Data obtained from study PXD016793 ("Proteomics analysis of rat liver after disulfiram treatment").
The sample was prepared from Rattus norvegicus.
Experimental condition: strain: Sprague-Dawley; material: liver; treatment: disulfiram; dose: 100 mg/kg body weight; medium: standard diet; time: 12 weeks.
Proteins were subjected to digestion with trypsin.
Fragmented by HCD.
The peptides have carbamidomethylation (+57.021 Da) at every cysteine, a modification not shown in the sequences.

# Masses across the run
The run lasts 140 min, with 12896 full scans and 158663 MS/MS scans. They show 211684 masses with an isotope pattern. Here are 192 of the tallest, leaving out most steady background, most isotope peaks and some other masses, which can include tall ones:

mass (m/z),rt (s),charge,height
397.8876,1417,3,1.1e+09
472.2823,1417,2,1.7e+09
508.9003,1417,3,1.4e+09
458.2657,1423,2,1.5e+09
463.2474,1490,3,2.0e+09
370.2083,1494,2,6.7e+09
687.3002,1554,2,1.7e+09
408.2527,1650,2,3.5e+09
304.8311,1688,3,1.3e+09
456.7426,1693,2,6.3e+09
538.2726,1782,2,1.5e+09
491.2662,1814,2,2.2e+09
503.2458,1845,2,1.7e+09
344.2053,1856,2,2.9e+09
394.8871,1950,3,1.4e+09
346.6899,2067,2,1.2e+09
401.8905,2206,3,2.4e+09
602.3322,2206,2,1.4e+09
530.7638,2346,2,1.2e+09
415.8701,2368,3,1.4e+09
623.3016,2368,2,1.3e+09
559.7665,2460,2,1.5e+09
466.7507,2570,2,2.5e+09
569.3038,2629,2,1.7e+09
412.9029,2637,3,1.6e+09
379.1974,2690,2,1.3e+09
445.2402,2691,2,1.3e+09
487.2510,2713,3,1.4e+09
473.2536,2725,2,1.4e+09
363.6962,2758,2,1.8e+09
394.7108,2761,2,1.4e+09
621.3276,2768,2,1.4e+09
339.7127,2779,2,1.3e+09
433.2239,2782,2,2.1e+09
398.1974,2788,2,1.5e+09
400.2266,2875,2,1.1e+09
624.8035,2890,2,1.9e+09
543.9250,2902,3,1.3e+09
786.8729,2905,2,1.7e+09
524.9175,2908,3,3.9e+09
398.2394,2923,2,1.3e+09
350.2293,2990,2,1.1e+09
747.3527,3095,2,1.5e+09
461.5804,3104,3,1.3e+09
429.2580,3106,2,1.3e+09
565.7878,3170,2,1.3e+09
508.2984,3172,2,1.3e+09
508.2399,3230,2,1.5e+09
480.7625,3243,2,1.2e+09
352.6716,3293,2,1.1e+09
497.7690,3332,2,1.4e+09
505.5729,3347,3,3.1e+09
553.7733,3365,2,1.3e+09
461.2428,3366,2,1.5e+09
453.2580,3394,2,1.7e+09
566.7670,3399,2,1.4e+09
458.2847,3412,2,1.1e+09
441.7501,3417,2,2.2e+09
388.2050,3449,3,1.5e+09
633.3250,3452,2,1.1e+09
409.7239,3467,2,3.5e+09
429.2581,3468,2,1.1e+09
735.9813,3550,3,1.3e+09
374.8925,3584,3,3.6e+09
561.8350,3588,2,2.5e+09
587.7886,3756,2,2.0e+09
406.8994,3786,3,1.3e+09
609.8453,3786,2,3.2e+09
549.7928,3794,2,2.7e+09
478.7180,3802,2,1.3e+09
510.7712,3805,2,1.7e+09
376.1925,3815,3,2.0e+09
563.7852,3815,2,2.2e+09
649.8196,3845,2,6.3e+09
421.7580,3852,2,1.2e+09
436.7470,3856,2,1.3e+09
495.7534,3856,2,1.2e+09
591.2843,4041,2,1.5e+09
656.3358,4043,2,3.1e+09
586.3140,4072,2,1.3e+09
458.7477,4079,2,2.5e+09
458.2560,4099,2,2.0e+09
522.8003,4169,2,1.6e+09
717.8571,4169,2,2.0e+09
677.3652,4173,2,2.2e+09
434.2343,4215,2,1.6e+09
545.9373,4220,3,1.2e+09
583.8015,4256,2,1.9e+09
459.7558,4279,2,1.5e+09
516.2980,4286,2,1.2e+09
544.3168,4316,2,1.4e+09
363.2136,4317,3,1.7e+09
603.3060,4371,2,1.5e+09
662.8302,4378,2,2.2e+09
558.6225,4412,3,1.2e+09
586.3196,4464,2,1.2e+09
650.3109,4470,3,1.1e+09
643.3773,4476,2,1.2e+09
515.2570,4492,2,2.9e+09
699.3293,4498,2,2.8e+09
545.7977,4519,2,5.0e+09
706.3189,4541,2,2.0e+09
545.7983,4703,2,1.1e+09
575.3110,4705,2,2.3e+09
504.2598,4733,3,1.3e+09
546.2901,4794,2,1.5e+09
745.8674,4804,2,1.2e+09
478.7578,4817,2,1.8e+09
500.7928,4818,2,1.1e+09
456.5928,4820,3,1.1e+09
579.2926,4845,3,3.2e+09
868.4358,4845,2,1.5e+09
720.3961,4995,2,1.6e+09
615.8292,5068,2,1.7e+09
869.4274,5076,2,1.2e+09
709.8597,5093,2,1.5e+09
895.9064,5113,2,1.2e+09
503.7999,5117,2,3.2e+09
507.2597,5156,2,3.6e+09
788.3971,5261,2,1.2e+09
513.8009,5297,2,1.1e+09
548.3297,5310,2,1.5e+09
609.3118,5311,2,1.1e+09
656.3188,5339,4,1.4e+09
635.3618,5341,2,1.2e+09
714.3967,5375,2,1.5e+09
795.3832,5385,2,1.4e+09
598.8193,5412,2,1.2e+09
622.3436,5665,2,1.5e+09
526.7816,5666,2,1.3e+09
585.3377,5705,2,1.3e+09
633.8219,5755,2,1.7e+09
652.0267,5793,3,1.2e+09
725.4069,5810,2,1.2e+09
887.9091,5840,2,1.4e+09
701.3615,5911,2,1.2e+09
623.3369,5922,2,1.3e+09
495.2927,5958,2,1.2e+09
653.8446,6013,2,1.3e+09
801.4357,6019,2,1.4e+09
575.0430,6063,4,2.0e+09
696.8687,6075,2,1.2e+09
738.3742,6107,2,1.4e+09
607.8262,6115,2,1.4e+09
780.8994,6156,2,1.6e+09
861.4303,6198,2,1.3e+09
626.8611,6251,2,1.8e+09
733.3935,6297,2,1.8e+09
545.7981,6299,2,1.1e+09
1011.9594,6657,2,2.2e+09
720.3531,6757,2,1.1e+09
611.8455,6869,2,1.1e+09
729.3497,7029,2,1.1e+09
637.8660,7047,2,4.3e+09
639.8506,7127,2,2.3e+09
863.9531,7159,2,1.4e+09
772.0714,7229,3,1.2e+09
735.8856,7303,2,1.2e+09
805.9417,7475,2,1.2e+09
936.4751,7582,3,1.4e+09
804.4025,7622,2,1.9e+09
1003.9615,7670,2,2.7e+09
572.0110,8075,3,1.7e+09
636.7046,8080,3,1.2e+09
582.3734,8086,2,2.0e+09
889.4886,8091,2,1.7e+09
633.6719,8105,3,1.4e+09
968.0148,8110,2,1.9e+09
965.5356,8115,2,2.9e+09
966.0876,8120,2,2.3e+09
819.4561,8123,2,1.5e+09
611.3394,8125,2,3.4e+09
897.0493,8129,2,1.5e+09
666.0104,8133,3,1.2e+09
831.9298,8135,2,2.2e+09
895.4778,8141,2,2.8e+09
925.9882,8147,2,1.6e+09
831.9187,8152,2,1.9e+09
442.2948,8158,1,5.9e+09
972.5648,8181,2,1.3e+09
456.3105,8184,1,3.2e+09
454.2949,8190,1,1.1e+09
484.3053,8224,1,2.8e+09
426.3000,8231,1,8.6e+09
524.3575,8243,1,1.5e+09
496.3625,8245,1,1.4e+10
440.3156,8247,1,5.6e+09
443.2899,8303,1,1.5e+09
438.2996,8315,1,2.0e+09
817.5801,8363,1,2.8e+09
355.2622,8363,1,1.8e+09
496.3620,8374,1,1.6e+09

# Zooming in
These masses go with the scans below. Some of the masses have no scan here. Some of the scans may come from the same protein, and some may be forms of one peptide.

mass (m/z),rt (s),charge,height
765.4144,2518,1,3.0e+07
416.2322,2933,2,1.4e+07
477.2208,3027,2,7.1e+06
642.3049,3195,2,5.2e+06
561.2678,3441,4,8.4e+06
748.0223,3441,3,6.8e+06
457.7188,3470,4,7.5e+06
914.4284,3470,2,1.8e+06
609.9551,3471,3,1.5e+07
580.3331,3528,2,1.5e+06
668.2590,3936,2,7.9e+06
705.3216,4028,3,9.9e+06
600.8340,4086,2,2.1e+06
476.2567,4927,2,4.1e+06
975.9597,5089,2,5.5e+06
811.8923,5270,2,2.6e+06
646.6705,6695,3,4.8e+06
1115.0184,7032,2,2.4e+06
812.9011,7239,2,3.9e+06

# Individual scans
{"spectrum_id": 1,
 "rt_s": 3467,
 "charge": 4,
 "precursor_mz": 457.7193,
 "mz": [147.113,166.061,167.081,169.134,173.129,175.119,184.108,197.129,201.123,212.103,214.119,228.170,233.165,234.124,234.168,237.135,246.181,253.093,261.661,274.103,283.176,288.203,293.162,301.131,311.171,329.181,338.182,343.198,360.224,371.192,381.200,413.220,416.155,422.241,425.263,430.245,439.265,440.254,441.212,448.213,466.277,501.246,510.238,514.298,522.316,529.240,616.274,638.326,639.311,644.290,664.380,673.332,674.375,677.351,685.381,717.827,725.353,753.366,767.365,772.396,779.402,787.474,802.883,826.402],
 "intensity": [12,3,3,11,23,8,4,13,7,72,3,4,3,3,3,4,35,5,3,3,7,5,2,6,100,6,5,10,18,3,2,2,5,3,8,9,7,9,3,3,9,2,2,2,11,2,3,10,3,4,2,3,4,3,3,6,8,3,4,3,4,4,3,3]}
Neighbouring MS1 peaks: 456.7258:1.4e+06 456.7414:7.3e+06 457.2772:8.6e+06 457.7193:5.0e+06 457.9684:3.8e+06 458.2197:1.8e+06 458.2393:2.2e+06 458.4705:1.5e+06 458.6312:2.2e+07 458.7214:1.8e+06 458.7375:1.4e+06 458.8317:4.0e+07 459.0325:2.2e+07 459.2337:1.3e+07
Proposed peptide: SLYHDITGDTSGDYRK (confidence 90%)
Protein: Annexin (Anxa11, F7FLB7)
Fragment annotation: 147.113 y1; 173.129 a2; 201.123 b2; 466.277 y3; 501.246 b4; 616.274 b5; 638.326 y5; 725.353 y6; 826.402 y7

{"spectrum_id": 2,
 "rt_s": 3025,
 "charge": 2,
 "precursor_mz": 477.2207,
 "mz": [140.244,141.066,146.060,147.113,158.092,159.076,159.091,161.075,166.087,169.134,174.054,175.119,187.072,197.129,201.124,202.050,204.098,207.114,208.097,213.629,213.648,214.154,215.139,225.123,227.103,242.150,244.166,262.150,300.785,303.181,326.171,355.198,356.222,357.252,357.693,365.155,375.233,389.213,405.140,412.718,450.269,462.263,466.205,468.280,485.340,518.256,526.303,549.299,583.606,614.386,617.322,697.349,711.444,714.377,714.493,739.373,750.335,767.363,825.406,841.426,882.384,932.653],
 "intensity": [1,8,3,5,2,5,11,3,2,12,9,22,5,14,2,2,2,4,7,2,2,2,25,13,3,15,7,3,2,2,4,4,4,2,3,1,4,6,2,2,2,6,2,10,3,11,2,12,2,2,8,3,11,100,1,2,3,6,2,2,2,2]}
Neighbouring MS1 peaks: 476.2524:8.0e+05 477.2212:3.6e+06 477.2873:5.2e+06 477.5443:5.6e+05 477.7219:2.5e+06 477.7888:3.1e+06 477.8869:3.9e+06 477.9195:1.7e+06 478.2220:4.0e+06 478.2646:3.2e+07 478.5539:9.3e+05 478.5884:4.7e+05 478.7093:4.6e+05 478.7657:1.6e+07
Proposed peptide: ASDMVSTSR (confidence 90%)
Protein: 26S proteasome non-ATPase regulatory subunit 12 (Psmd12, Q5XIC6)
Fragment annotation: 141.066 b2-18; 158.092 y1-17; 159.076 b2; 175.119 y1; 262.150 y2; 405.140 b4; 549.299 y5

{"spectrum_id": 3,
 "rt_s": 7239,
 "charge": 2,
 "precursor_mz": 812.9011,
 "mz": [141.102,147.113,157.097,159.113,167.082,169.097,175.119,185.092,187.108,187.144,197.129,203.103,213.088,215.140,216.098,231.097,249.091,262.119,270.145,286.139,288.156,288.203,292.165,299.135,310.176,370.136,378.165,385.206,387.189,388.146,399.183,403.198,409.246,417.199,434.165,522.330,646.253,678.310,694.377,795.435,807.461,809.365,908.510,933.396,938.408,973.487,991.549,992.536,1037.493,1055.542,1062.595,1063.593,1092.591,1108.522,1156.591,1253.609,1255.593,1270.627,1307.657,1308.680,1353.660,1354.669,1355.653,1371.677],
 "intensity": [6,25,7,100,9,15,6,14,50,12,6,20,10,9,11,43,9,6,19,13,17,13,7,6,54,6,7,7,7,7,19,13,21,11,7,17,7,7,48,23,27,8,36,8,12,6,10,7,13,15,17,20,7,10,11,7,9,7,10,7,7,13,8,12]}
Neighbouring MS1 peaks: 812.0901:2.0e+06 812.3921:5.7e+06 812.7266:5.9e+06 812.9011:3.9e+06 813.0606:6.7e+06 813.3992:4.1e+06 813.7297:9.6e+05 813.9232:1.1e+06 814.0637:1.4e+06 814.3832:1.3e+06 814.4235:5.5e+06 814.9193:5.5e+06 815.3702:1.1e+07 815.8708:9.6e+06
Proposed peptide: IAPSFAVESM(+15.99)EDALK with an M+1 precursor (confidence 75%) or anything else (confidence 25%)
Protein: Carbamoyl-phosphate synthase [ammonia], mitochondrial (Cps1, P07756), if the peptide is right
Fragment annotation: 147.113 y1; 809.365 y7; 938.408 y8; 973.487 y9-64; 1037.493 y9; 1108.522 y10; 1255.593 y11
Likely interfering peptide: SVTEFNGDTITNTM(+15.99)TLGDIVYK, 3+, precursor 812.39. Ions: 187.108 b2; 288.156 b3; 310.176 y2; 409.246 y3; 417.199 b4; 522.330 y4; 678.310 b6; 694.377 y6; 807.461 y7; 908.510 y8; 1055.542 y9; 1156.591 y10; 1371.677 y12

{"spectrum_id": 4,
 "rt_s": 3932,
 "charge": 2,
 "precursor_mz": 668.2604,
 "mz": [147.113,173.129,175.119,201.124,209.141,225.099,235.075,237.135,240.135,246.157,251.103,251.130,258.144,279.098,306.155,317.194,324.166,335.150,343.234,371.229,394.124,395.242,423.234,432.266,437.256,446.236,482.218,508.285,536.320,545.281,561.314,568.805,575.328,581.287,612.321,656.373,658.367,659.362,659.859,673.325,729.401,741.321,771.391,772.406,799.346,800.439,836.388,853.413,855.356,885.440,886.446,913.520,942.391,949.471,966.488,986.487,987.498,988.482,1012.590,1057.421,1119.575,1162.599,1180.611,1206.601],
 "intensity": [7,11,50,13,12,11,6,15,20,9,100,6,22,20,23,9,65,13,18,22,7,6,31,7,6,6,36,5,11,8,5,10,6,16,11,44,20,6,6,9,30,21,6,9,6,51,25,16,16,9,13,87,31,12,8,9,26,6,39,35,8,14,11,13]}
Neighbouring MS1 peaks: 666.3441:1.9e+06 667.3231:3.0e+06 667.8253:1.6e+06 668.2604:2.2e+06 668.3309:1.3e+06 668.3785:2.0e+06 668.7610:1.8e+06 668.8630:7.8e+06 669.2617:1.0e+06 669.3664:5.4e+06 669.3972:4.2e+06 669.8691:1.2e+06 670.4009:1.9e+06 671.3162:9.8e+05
Proposed peptide: DYDSNCVFCR (confidence 99%)
Protein: Adenosine 5'-monophosphoramidase HINT3 (Hint3, Q8K3P7)
Fragment annotation: 175.119 y1; 251.103 a2; 279.098 b2; 335.150 y2; 394.124 b3; 482.218 y3; 581.287 y4; 741.321 y5; 855.356 y6; 942.391 y7; 1057.421 y8
Likely interfering peptide: LSM(+15.99)TNDPLEAAR, 2+, precursor 667.32. Ions: 201.124 b2; 246.157 y2; 317.194 y3; 446.236 y4; 656.373 y6; 885.440 y8; 986.487 y9

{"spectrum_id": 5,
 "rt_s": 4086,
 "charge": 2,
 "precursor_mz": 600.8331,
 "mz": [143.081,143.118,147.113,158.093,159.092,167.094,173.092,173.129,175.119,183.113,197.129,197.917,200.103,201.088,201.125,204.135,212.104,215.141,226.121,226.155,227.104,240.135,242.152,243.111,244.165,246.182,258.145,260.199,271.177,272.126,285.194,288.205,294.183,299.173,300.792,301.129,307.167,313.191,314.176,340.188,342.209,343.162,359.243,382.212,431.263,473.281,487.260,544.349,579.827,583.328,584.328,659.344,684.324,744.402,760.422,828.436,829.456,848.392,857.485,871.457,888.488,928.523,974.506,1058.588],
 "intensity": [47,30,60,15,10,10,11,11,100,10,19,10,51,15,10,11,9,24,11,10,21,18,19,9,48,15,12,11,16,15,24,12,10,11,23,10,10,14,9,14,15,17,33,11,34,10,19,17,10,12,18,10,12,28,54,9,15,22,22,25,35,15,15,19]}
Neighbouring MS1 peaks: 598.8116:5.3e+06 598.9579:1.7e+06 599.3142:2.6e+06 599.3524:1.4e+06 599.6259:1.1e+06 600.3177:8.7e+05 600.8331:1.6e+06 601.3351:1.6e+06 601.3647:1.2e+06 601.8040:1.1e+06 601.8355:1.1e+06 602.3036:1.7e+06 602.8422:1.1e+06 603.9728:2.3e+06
Proposed peptide: AAGLQSEIGQVK (confidence 99%)
Protein: ELKS/RAB6-interacting/CAST family member 1 (Erc1, A0A8I6GKZ4)
Fragment annotation: 143.081 b2; 147.113 y1; 200.103 b3; 242.152 int. AGL; 246.182 y2; 285.194 a4; 299.173 int. GLQ; 313.191 b4; 431.263 y4; 544.349 y5; 760.422 y7; 871.457 y8-17; 888.488 y8; 1058.588 y10

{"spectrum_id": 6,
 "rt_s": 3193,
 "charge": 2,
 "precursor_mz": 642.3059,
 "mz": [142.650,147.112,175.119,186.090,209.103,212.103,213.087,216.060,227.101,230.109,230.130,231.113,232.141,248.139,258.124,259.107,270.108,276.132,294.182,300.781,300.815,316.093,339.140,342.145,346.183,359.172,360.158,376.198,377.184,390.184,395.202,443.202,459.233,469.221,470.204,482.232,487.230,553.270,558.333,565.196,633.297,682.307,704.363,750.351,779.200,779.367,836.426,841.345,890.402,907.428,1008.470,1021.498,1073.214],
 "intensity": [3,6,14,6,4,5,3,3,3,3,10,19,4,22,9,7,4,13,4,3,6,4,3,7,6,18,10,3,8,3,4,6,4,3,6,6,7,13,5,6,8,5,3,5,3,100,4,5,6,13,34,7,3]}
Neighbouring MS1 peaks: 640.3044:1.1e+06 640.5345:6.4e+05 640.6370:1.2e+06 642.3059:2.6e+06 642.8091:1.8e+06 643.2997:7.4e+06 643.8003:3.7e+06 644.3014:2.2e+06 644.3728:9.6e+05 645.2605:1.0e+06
Proposed peptide: QFTQPEASYGR (confidence 99%)
Protein: Drebrin-like protein (Dbnl, Q9JHL4)
Fragment annotation: 175.119 y1; 227.101 int. PE; 232.141 y2; 248.139 a2; 258.124 b2-18; 259.107 b2-17; 276.132 b2; 359.172 b3-18; 360.158 b3-17; 377.184 b3; 390.184 y7^2+; 395.202 y3; 482.232 y4; 487.230 b4-18; 553.270 y5; 633.297 precursor-18^2+; 682.307 y6; 779.367 y7; 890.402 y8-17; 907.428 y8; 1008.470 y9

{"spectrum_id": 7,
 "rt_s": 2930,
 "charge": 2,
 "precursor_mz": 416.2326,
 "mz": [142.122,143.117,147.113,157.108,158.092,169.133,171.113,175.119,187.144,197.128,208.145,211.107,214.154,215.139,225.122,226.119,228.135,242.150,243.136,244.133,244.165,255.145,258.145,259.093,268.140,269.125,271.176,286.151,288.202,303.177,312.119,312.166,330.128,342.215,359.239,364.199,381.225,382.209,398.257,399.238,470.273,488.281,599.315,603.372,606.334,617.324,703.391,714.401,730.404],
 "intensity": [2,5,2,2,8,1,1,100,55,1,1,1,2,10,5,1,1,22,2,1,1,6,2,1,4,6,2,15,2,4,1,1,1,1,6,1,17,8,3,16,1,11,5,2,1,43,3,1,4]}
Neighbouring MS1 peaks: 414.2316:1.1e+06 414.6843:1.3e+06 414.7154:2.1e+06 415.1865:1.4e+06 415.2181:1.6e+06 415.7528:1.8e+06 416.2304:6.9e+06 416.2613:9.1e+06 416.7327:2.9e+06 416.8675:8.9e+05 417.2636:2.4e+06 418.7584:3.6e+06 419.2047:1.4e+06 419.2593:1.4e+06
Proposed peptide: TLEEAIR (confidence 95%)
Protein: Annexin (Anxa11, F7FLB7)
Fragment annotation: 157.108 y1-18; 158.092 y1-17; 175.119 y1; 187.144 a2; 197.128 b2-18; 215.139 b2; 225.122 int. LE-18; 243.136 int. LE; 259.093 int. EE; 271.176 y2-17; 288.202 y2; 312.119 int. EEA-18; 330.128 int. EEA; 342.215 y3-17; 359.239 y3; 470.273 y4-18; 488.281 y4; 599.315 y5-18; 617.324 y5; 730.404 y6

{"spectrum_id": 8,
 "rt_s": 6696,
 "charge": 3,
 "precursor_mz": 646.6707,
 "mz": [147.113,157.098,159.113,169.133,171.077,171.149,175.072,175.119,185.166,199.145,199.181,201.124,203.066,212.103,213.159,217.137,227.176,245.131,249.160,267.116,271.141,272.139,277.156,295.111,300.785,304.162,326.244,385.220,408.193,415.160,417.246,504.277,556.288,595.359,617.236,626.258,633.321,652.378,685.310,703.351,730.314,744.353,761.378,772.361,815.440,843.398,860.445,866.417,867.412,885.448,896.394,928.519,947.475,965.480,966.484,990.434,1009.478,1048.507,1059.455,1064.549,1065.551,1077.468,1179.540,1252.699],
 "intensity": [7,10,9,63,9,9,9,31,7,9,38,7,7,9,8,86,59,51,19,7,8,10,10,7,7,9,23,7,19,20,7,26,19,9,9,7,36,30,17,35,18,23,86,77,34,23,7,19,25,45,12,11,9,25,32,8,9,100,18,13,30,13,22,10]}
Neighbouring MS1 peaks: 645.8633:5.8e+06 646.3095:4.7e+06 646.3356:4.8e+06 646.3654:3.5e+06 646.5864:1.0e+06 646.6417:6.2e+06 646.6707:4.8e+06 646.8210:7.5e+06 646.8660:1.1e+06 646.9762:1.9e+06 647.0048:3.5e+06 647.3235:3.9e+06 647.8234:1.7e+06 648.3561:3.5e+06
Proposed peptide: LTQAEELRENLHSIER (confidence 35%) or M(+15.99)TVERIRALGSQYQNR (confidence 15%) or anything else (confidence 50%)
Different peptides fit this precursor.
Protein: Kelch-like family member 33 (Klhl33, F1M601), if the peptide is right
Fragment annotation (first sequence): 175.119 y1; 304.162 y2; 417.246 y3; 504.277 y4
Likely interfering peptide: IMYLSEAYFR, 2+, precursor 646.82. Ions: 245.131 b2; 408.193 b3; 556.288 y4; 772.361 y6; 885.448 y7; 1048.507 y8

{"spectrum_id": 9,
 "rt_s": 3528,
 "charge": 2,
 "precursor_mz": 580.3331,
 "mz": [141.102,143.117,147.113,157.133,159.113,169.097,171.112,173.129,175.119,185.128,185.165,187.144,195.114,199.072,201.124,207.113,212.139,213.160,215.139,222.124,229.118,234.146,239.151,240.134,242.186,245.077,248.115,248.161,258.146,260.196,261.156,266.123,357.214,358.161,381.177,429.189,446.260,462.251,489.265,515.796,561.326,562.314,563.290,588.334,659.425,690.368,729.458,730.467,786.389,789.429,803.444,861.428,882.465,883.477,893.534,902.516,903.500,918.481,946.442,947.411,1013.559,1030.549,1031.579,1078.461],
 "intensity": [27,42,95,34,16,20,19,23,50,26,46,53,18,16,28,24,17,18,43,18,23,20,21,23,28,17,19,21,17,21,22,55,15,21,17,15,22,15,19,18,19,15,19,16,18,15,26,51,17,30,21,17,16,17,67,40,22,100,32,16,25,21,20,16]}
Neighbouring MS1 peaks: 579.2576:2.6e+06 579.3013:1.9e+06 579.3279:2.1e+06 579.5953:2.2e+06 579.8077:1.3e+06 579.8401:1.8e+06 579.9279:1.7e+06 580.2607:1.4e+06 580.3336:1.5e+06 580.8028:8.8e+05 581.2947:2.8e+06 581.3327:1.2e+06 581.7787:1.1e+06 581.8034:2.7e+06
Proposed peptide: LKDLEVSVEK (confidence 99%)
Protein: BAG family molecular chaperone regulator 1 (Bag1, B0K019)
Fragment annotation: 147.113 y1; 242.186 b2; 258.146 y2-18; 357.214 b3; 358.161 int. DLE; 462.251 y4; 561.326 y5; 690.368 y6; 918.481 y8; 1013.559 b9

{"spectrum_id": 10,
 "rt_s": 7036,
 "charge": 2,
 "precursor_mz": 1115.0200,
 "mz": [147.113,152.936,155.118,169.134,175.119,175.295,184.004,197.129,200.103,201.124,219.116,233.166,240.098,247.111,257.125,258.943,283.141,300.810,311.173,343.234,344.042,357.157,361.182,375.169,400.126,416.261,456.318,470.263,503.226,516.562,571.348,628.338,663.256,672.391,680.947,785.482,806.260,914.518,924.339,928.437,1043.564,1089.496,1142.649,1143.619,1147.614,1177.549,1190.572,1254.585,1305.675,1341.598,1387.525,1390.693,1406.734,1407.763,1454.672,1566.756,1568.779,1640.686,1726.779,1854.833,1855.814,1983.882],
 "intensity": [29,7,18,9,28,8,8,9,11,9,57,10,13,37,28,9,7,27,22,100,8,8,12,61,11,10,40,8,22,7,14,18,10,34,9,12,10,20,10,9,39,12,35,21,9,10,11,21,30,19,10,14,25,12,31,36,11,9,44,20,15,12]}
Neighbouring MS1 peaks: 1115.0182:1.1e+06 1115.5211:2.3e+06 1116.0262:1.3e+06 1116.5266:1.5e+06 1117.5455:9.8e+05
Proposed peptide: M(+15.99)VQQCCTYVEEITDLPVK (confidence 99%)
Protein: 26S proteasome non-ATPase regulatory subunit 12 (Psmd12, Q5XIC6)
Fragment annotation: 147.113 y1; 169.134 int. PV-28; 197.129 int. PV; 219.116 a2; 247.111 b2; 257.125 int. QQ; 311.173 b3-64; 343.234 y3; 357.157 b3-18; 375.169 b3; 456.318 y4; 503.226 b4; 571.348 y5; 663.256 b5; 672.391 y6; 785.482 y7; 806.260 b6-17; 914.518 y8; 924.339 b7; 1043.564 y9; 1142.649 y10; 1305.675 y11; 1406.734 y12; 1566.756 y13; 1640.686 b13-18; 1726.779 y14; 1854.833 y15; 1983.882 b16

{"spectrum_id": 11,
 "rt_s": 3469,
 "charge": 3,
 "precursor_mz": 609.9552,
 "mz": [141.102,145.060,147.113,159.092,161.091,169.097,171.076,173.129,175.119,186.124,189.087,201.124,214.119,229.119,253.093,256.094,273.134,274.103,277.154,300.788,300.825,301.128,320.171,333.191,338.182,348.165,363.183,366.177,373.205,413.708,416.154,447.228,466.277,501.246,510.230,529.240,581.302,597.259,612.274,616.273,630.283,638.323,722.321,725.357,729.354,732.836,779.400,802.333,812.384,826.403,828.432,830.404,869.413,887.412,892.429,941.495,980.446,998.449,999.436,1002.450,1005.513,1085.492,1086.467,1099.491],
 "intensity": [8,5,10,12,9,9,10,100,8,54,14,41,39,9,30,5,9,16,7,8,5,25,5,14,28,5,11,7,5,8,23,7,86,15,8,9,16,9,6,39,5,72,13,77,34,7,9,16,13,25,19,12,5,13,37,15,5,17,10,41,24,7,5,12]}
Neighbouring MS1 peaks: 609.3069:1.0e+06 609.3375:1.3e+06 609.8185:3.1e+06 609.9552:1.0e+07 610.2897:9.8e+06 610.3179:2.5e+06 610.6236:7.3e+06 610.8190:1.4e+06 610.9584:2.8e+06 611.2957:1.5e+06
The same neutral mass as scan 1, in a different charge state and at about the same time. Shared peaks include scan 1's b2, b4, b5, y1, y3, y5, y6 and y7.
Proposed peptide: SLYHDITGDTSGDYRK (confidence 99%)
Protein: Annexin (Anxa11, F7FLB7)
Fragment annotation: 145.060 int. SG; 147.113 y1; 161.091 int. TS-28; 171.076 int. TS-18; 173.129 a2; 189.087 int. TS; 201.124 b2; 229.119 int. DI; 253.093 int. HD; 256.094 int. TGD-18; 273.134 int. YH-28; 274.103 int. TGD; 277.154 int. LY; 301.128 int. YH; 320.171 int. YR; 363.183 y6^2+; 366.177 int. HDI; 413.708 y7^2+; 416.154 int. YHD; 466.277 y3; 501.246 b4; 529.240 int. LYHD; 581.302 y4; 616.273 b5; 638.323 y5; 725.357 y6; 729.354 b6; 732.836 y13^2+; 812.384 b7-18; 826.403 y7; 830.404 b7; 869.413 b8-18; 980.446 y9-18; 998.449 y9; 1002.450 b9; 1085.492 b10-18; 1099.491 y10

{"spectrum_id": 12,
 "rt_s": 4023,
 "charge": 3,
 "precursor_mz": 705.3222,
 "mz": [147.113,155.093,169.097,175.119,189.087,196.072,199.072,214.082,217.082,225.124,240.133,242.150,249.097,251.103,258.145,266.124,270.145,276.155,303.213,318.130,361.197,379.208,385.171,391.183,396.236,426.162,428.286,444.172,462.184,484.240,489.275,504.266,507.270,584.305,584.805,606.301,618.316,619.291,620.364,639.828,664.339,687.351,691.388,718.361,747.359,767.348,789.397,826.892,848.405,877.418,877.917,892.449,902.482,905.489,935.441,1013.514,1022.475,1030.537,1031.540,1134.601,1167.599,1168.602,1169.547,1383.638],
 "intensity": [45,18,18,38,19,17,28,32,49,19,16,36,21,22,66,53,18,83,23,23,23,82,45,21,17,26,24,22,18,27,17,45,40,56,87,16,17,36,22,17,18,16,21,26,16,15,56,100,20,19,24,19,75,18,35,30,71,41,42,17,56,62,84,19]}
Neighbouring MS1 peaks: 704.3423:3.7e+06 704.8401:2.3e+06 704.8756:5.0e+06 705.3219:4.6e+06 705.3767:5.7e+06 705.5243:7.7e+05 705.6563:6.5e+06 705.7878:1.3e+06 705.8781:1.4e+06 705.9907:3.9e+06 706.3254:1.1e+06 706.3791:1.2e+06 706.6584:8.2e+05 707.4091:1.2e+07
Proposed peptide: GSSETPATDVFSSTEEGEKR (confidence 99%)
Protein: 26S proteasome non-ATPase regulatory subunit 12 (Psmd12, Q5XIC6)
Fragment annotation: 175.119 y1; 214.082 b3-18; 270.145 int. TPA; 303.213 y2; 318.130 int. SET; 385.171 int. PATD; 444.172 b5-18; 462.184 b5; 484.240 int. PATDV; 489.275 y4; 618.316 y5; 747.359 y6; 826.892 y15^2+; 848.405 y7; 877.418 y16^2+; 877.917 y16^2+ isotope; 935.441 y8; 1022.475 y9; 1169.547 y10; 1383.638 y12

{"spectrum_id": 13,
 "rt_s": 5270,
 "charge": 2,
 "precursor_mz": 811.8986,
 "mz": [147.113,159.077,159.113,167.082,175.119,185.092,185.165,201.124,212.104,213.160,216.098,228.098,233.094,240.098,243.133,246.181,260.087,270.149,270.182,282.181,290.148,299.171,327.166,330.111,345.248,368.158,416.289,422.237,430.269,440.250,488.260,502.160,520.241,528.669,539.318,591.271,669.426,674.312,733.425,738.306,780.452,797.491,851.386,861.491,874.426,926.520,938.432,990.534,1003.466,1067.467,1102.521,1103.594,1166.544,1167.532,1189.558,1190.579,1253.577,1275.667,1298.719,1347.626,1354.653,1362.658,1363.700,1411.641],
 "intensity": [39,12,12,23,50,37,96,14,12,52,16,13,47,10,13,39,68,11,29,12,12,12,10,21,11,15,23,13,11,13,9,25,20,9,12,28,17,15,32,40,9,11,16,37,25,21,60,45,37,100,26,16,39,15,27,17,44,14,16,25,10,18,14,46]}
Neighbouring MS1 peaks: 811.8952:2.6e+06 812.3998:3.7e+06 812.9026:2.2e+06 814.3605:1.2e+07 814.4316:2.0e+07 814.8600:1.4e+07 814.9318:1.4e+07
Proposed peptide: EMSGDLEQGM(+15.99)LAVVK (confidence 90%)
Protein: Annexin (Anxa11, F7FLB7)
Fragment annotation: 147.113 y1; 233.094 a2; 246.181 y2; 260.087 int. SGD; 270.182 int. AVV; 330.111 b3-18; 345.248 y3; 416.289 y4; 502.160 b5-18; 669.426 y7-64; 733.425 y7; 797.491 y8-64; 861.491 y8; 990.534 y9; 1103.594 y10; 1275.667 y12

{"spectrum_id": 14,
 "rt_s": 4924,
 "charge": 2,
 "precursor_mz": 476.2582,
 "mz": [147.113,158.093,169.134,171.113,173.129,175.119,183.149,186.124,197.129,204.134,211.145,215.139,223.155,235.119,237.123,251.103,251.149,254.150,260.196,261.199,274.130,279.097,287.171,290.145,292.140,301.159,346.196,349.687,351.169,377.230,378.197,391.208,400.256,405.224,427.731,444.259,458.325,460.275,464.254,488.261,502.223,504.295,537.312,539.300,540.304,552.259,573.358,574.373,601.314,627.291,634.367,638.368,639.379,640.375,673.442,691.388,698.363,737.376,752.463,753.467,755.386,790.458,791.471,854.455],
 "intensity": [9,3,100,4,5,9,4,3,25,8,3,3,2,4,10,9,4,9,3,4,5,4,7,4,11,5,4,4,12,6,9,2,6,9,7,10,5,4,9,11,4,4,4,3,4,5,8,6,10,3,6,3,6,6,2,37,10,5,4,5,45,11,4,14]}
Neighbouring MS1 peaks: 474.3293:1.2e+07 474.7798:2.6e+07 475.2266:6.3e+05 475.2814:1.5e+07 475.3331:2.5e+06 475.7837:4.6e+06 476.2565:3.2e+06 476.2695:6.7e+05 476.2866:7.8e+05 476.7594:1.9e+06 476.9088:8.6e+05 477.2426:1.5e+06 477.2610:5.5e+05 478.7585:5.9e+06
Proposed peptide: unidentified

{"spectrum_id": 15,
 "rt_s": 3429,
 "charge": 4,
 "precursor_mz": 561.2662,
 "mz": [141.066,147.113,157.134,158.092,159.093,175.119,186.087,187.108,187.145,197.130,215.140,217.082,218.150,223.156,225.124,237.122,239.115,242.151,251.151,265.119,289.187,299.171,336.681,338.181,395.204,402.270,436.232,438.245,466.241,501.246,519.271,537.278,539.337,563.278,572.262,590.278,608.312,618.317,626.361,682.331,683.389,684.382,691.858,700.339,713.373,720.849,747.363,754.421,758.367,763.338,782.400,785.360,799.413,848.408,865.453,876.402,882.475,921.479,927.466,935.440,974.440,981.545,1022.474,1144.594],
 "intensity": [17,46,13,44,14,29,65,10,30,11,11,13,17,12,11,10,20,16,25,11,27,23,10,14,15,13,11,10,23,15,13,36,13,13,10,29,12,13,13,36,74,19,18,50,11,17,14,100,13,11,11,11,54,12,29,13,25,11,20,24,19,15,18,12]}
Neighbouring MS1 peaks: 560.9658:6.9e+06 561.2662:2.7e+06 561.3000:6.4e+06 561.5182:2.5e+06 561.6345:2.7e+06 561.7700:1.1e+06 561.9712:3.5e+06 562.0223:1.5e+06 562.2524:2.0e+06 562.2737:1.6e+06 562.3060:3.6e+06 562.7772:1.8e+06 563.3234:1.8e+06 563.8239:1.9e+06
Compared with scan 12, the neutral mass is about 128.09 Da heavier. Shared peaks include scan 12's y1, y5, y6, y7, y8 and y9. Shifted by that mass: scan 12's b5 to 590.278 (b6 here).
Proposed peptide: KGSSETPATDVFSSTEEGEKR (confidence 90%)
Protein: 26S proteasome non-ATPase regulatory subunit 12 (Psmd12, Q5XIC6)
Fragment annotation: 158.092 y1-17; 175.119 y1; 572.262 b6-18; 590.278 b6; 618.317 y5; 747.363 y6; 758.367 b8; 848.408 y7; 935.440 y8; 974.440 b10; 1022.474 y9
Likely interfering peptide: NAIHTYVQAGSHIAAK, 3+, precursor 560.97. Ions: 147.113 y1; 186.087 b2; 218.150 y2; 289.187 y3; 299.171 b3; 402.270 y4; 436.232 b4; 537.278 b5; 626.361 y6; 700.339 b6; 754.421 y8; 799.413 b7; 882.475 y9; 927.466 b8; 981.545 y10

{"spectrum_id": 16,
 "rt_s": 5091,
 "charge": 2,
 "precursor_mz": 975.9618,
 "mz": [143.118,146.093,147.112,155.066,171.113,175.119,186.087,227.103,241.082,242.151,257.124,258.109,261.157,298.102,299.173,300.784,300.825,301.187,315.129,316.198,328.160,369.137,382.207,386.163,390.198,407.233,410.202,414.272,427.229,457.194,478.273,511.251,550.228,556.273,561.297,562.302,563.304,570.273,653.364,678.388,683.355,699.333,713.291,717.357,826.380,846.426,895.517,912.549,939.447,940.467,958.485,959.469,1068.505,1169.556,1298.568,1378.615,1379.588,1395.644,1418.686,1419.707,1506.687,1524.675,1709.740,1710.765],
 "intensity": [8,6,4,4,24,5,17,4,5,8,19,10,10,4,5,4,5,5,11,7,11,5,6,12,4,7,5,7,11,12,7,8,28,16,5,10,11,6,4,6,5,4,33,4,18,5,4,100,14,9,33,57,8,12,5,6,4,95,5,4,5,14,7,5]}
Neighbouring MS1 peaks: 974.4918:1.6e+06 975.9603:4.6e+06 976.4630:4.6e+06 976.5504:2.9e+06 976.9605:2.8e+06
Proposed peptide: VAAGQEPETELLYCENK (confidence 99%)
Protein: Adenosine 5'-monophosphoramidase HINT3 (Hint3, Q8K3P7)
Fragment annotation: 143.118 a2; 147.112 y1; 171.113 b2; 186.087 int. GQ; 227.103 int. EP; 242.151 b3; 257.124 int. AGQ; 258.109 int. QE; 261.157 y2; 299.173 b4; 315.129 int. GQE; 328.160 int. AAGQ; 390.198 y3; 410.202 b5-17; 427.229 b5; 457.194 int. EPET; 550.228 y4; 556.273 b6; 570.273 int. PETEL; 713.291 y5; 826.380 y6; 939.447 y7; 1068.505 y8; 1169.556 y9; 1298.568 y10; 1378.615 y11-17; 1395.644 y11; 1506.687 y12-18; 1524.675 y12; 1709.740 y14

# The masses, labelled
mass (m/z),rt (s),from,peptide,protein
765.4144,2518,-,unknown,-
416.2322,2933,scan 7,TLEEAIR,Anxa11
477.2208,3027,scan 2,ASDMVSTSR,Psmd12
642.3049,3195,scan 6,QFTQPEASYGR,Dbnl
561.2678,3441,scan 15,KGSSETPATDVFSSTEEGEKR,Psmd12
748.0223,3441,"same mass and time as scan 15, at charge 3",KGSSETPATDVFSSTEEGEKR,Psmd12
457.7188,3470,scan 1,SLYHDITGDTSGDYRK,Anxa11
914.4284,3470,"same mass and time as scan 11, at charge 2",SLYHDITGDTSGDYRK,Anxa11
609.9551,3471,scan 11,SLYHDITGDTSGDYRK,Anxa11
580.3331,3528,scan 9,LKDLEVSVEK,Bag1
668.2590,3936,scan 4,DYDSNCVFCR,Hint3
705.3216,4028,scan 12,GSSETPATDVFSSTEEGEKR,Psmd12
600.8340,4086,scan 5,AAGLQSEIGQVK,Erc1
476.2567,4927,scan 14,unknown,-
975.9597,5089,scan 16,VAAGQEPETELLYCENK,Hint3
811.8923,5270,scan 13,EMSGDLEQGM(+15.99)LAVVK,Anxa11
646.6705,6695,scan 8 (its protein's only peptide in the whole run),LTQAEELRENLHSIER (only a guess),"Klhl33, if the peptide is right (rests on one peptide)"
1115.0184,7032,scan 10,M(+15.99)VQQCCTYVEEITDLPVK,Psmd12
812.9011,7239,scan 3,IAPSFAVESM(+15.99)EDALK with an M+1 precursor (uncertain),"Cps1, if the peptide is right"

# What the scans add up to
- Scans 1, 7, 11 and 13: 3 peptides of Annexin (Anxa11, F7FLB7). These scans cover residues 422-428, 514-528 and 581-596 of its 606 residues.
- Scans 2, 10, 12 and 15: 4 peptides of 26S proteasome non-ATPase regulatory subunit 12 (Psmd12, Q5XIC6). These scans cover residues 57-65, 104-121 and 330-350 of its 456 residues.
- Scans 4 and 16: 2 peptides of Adenosine 5'-monophosphoramidase HINT3 (Hint3, Q8K3P7). These scans cover residues 36-62 of its 175 residues.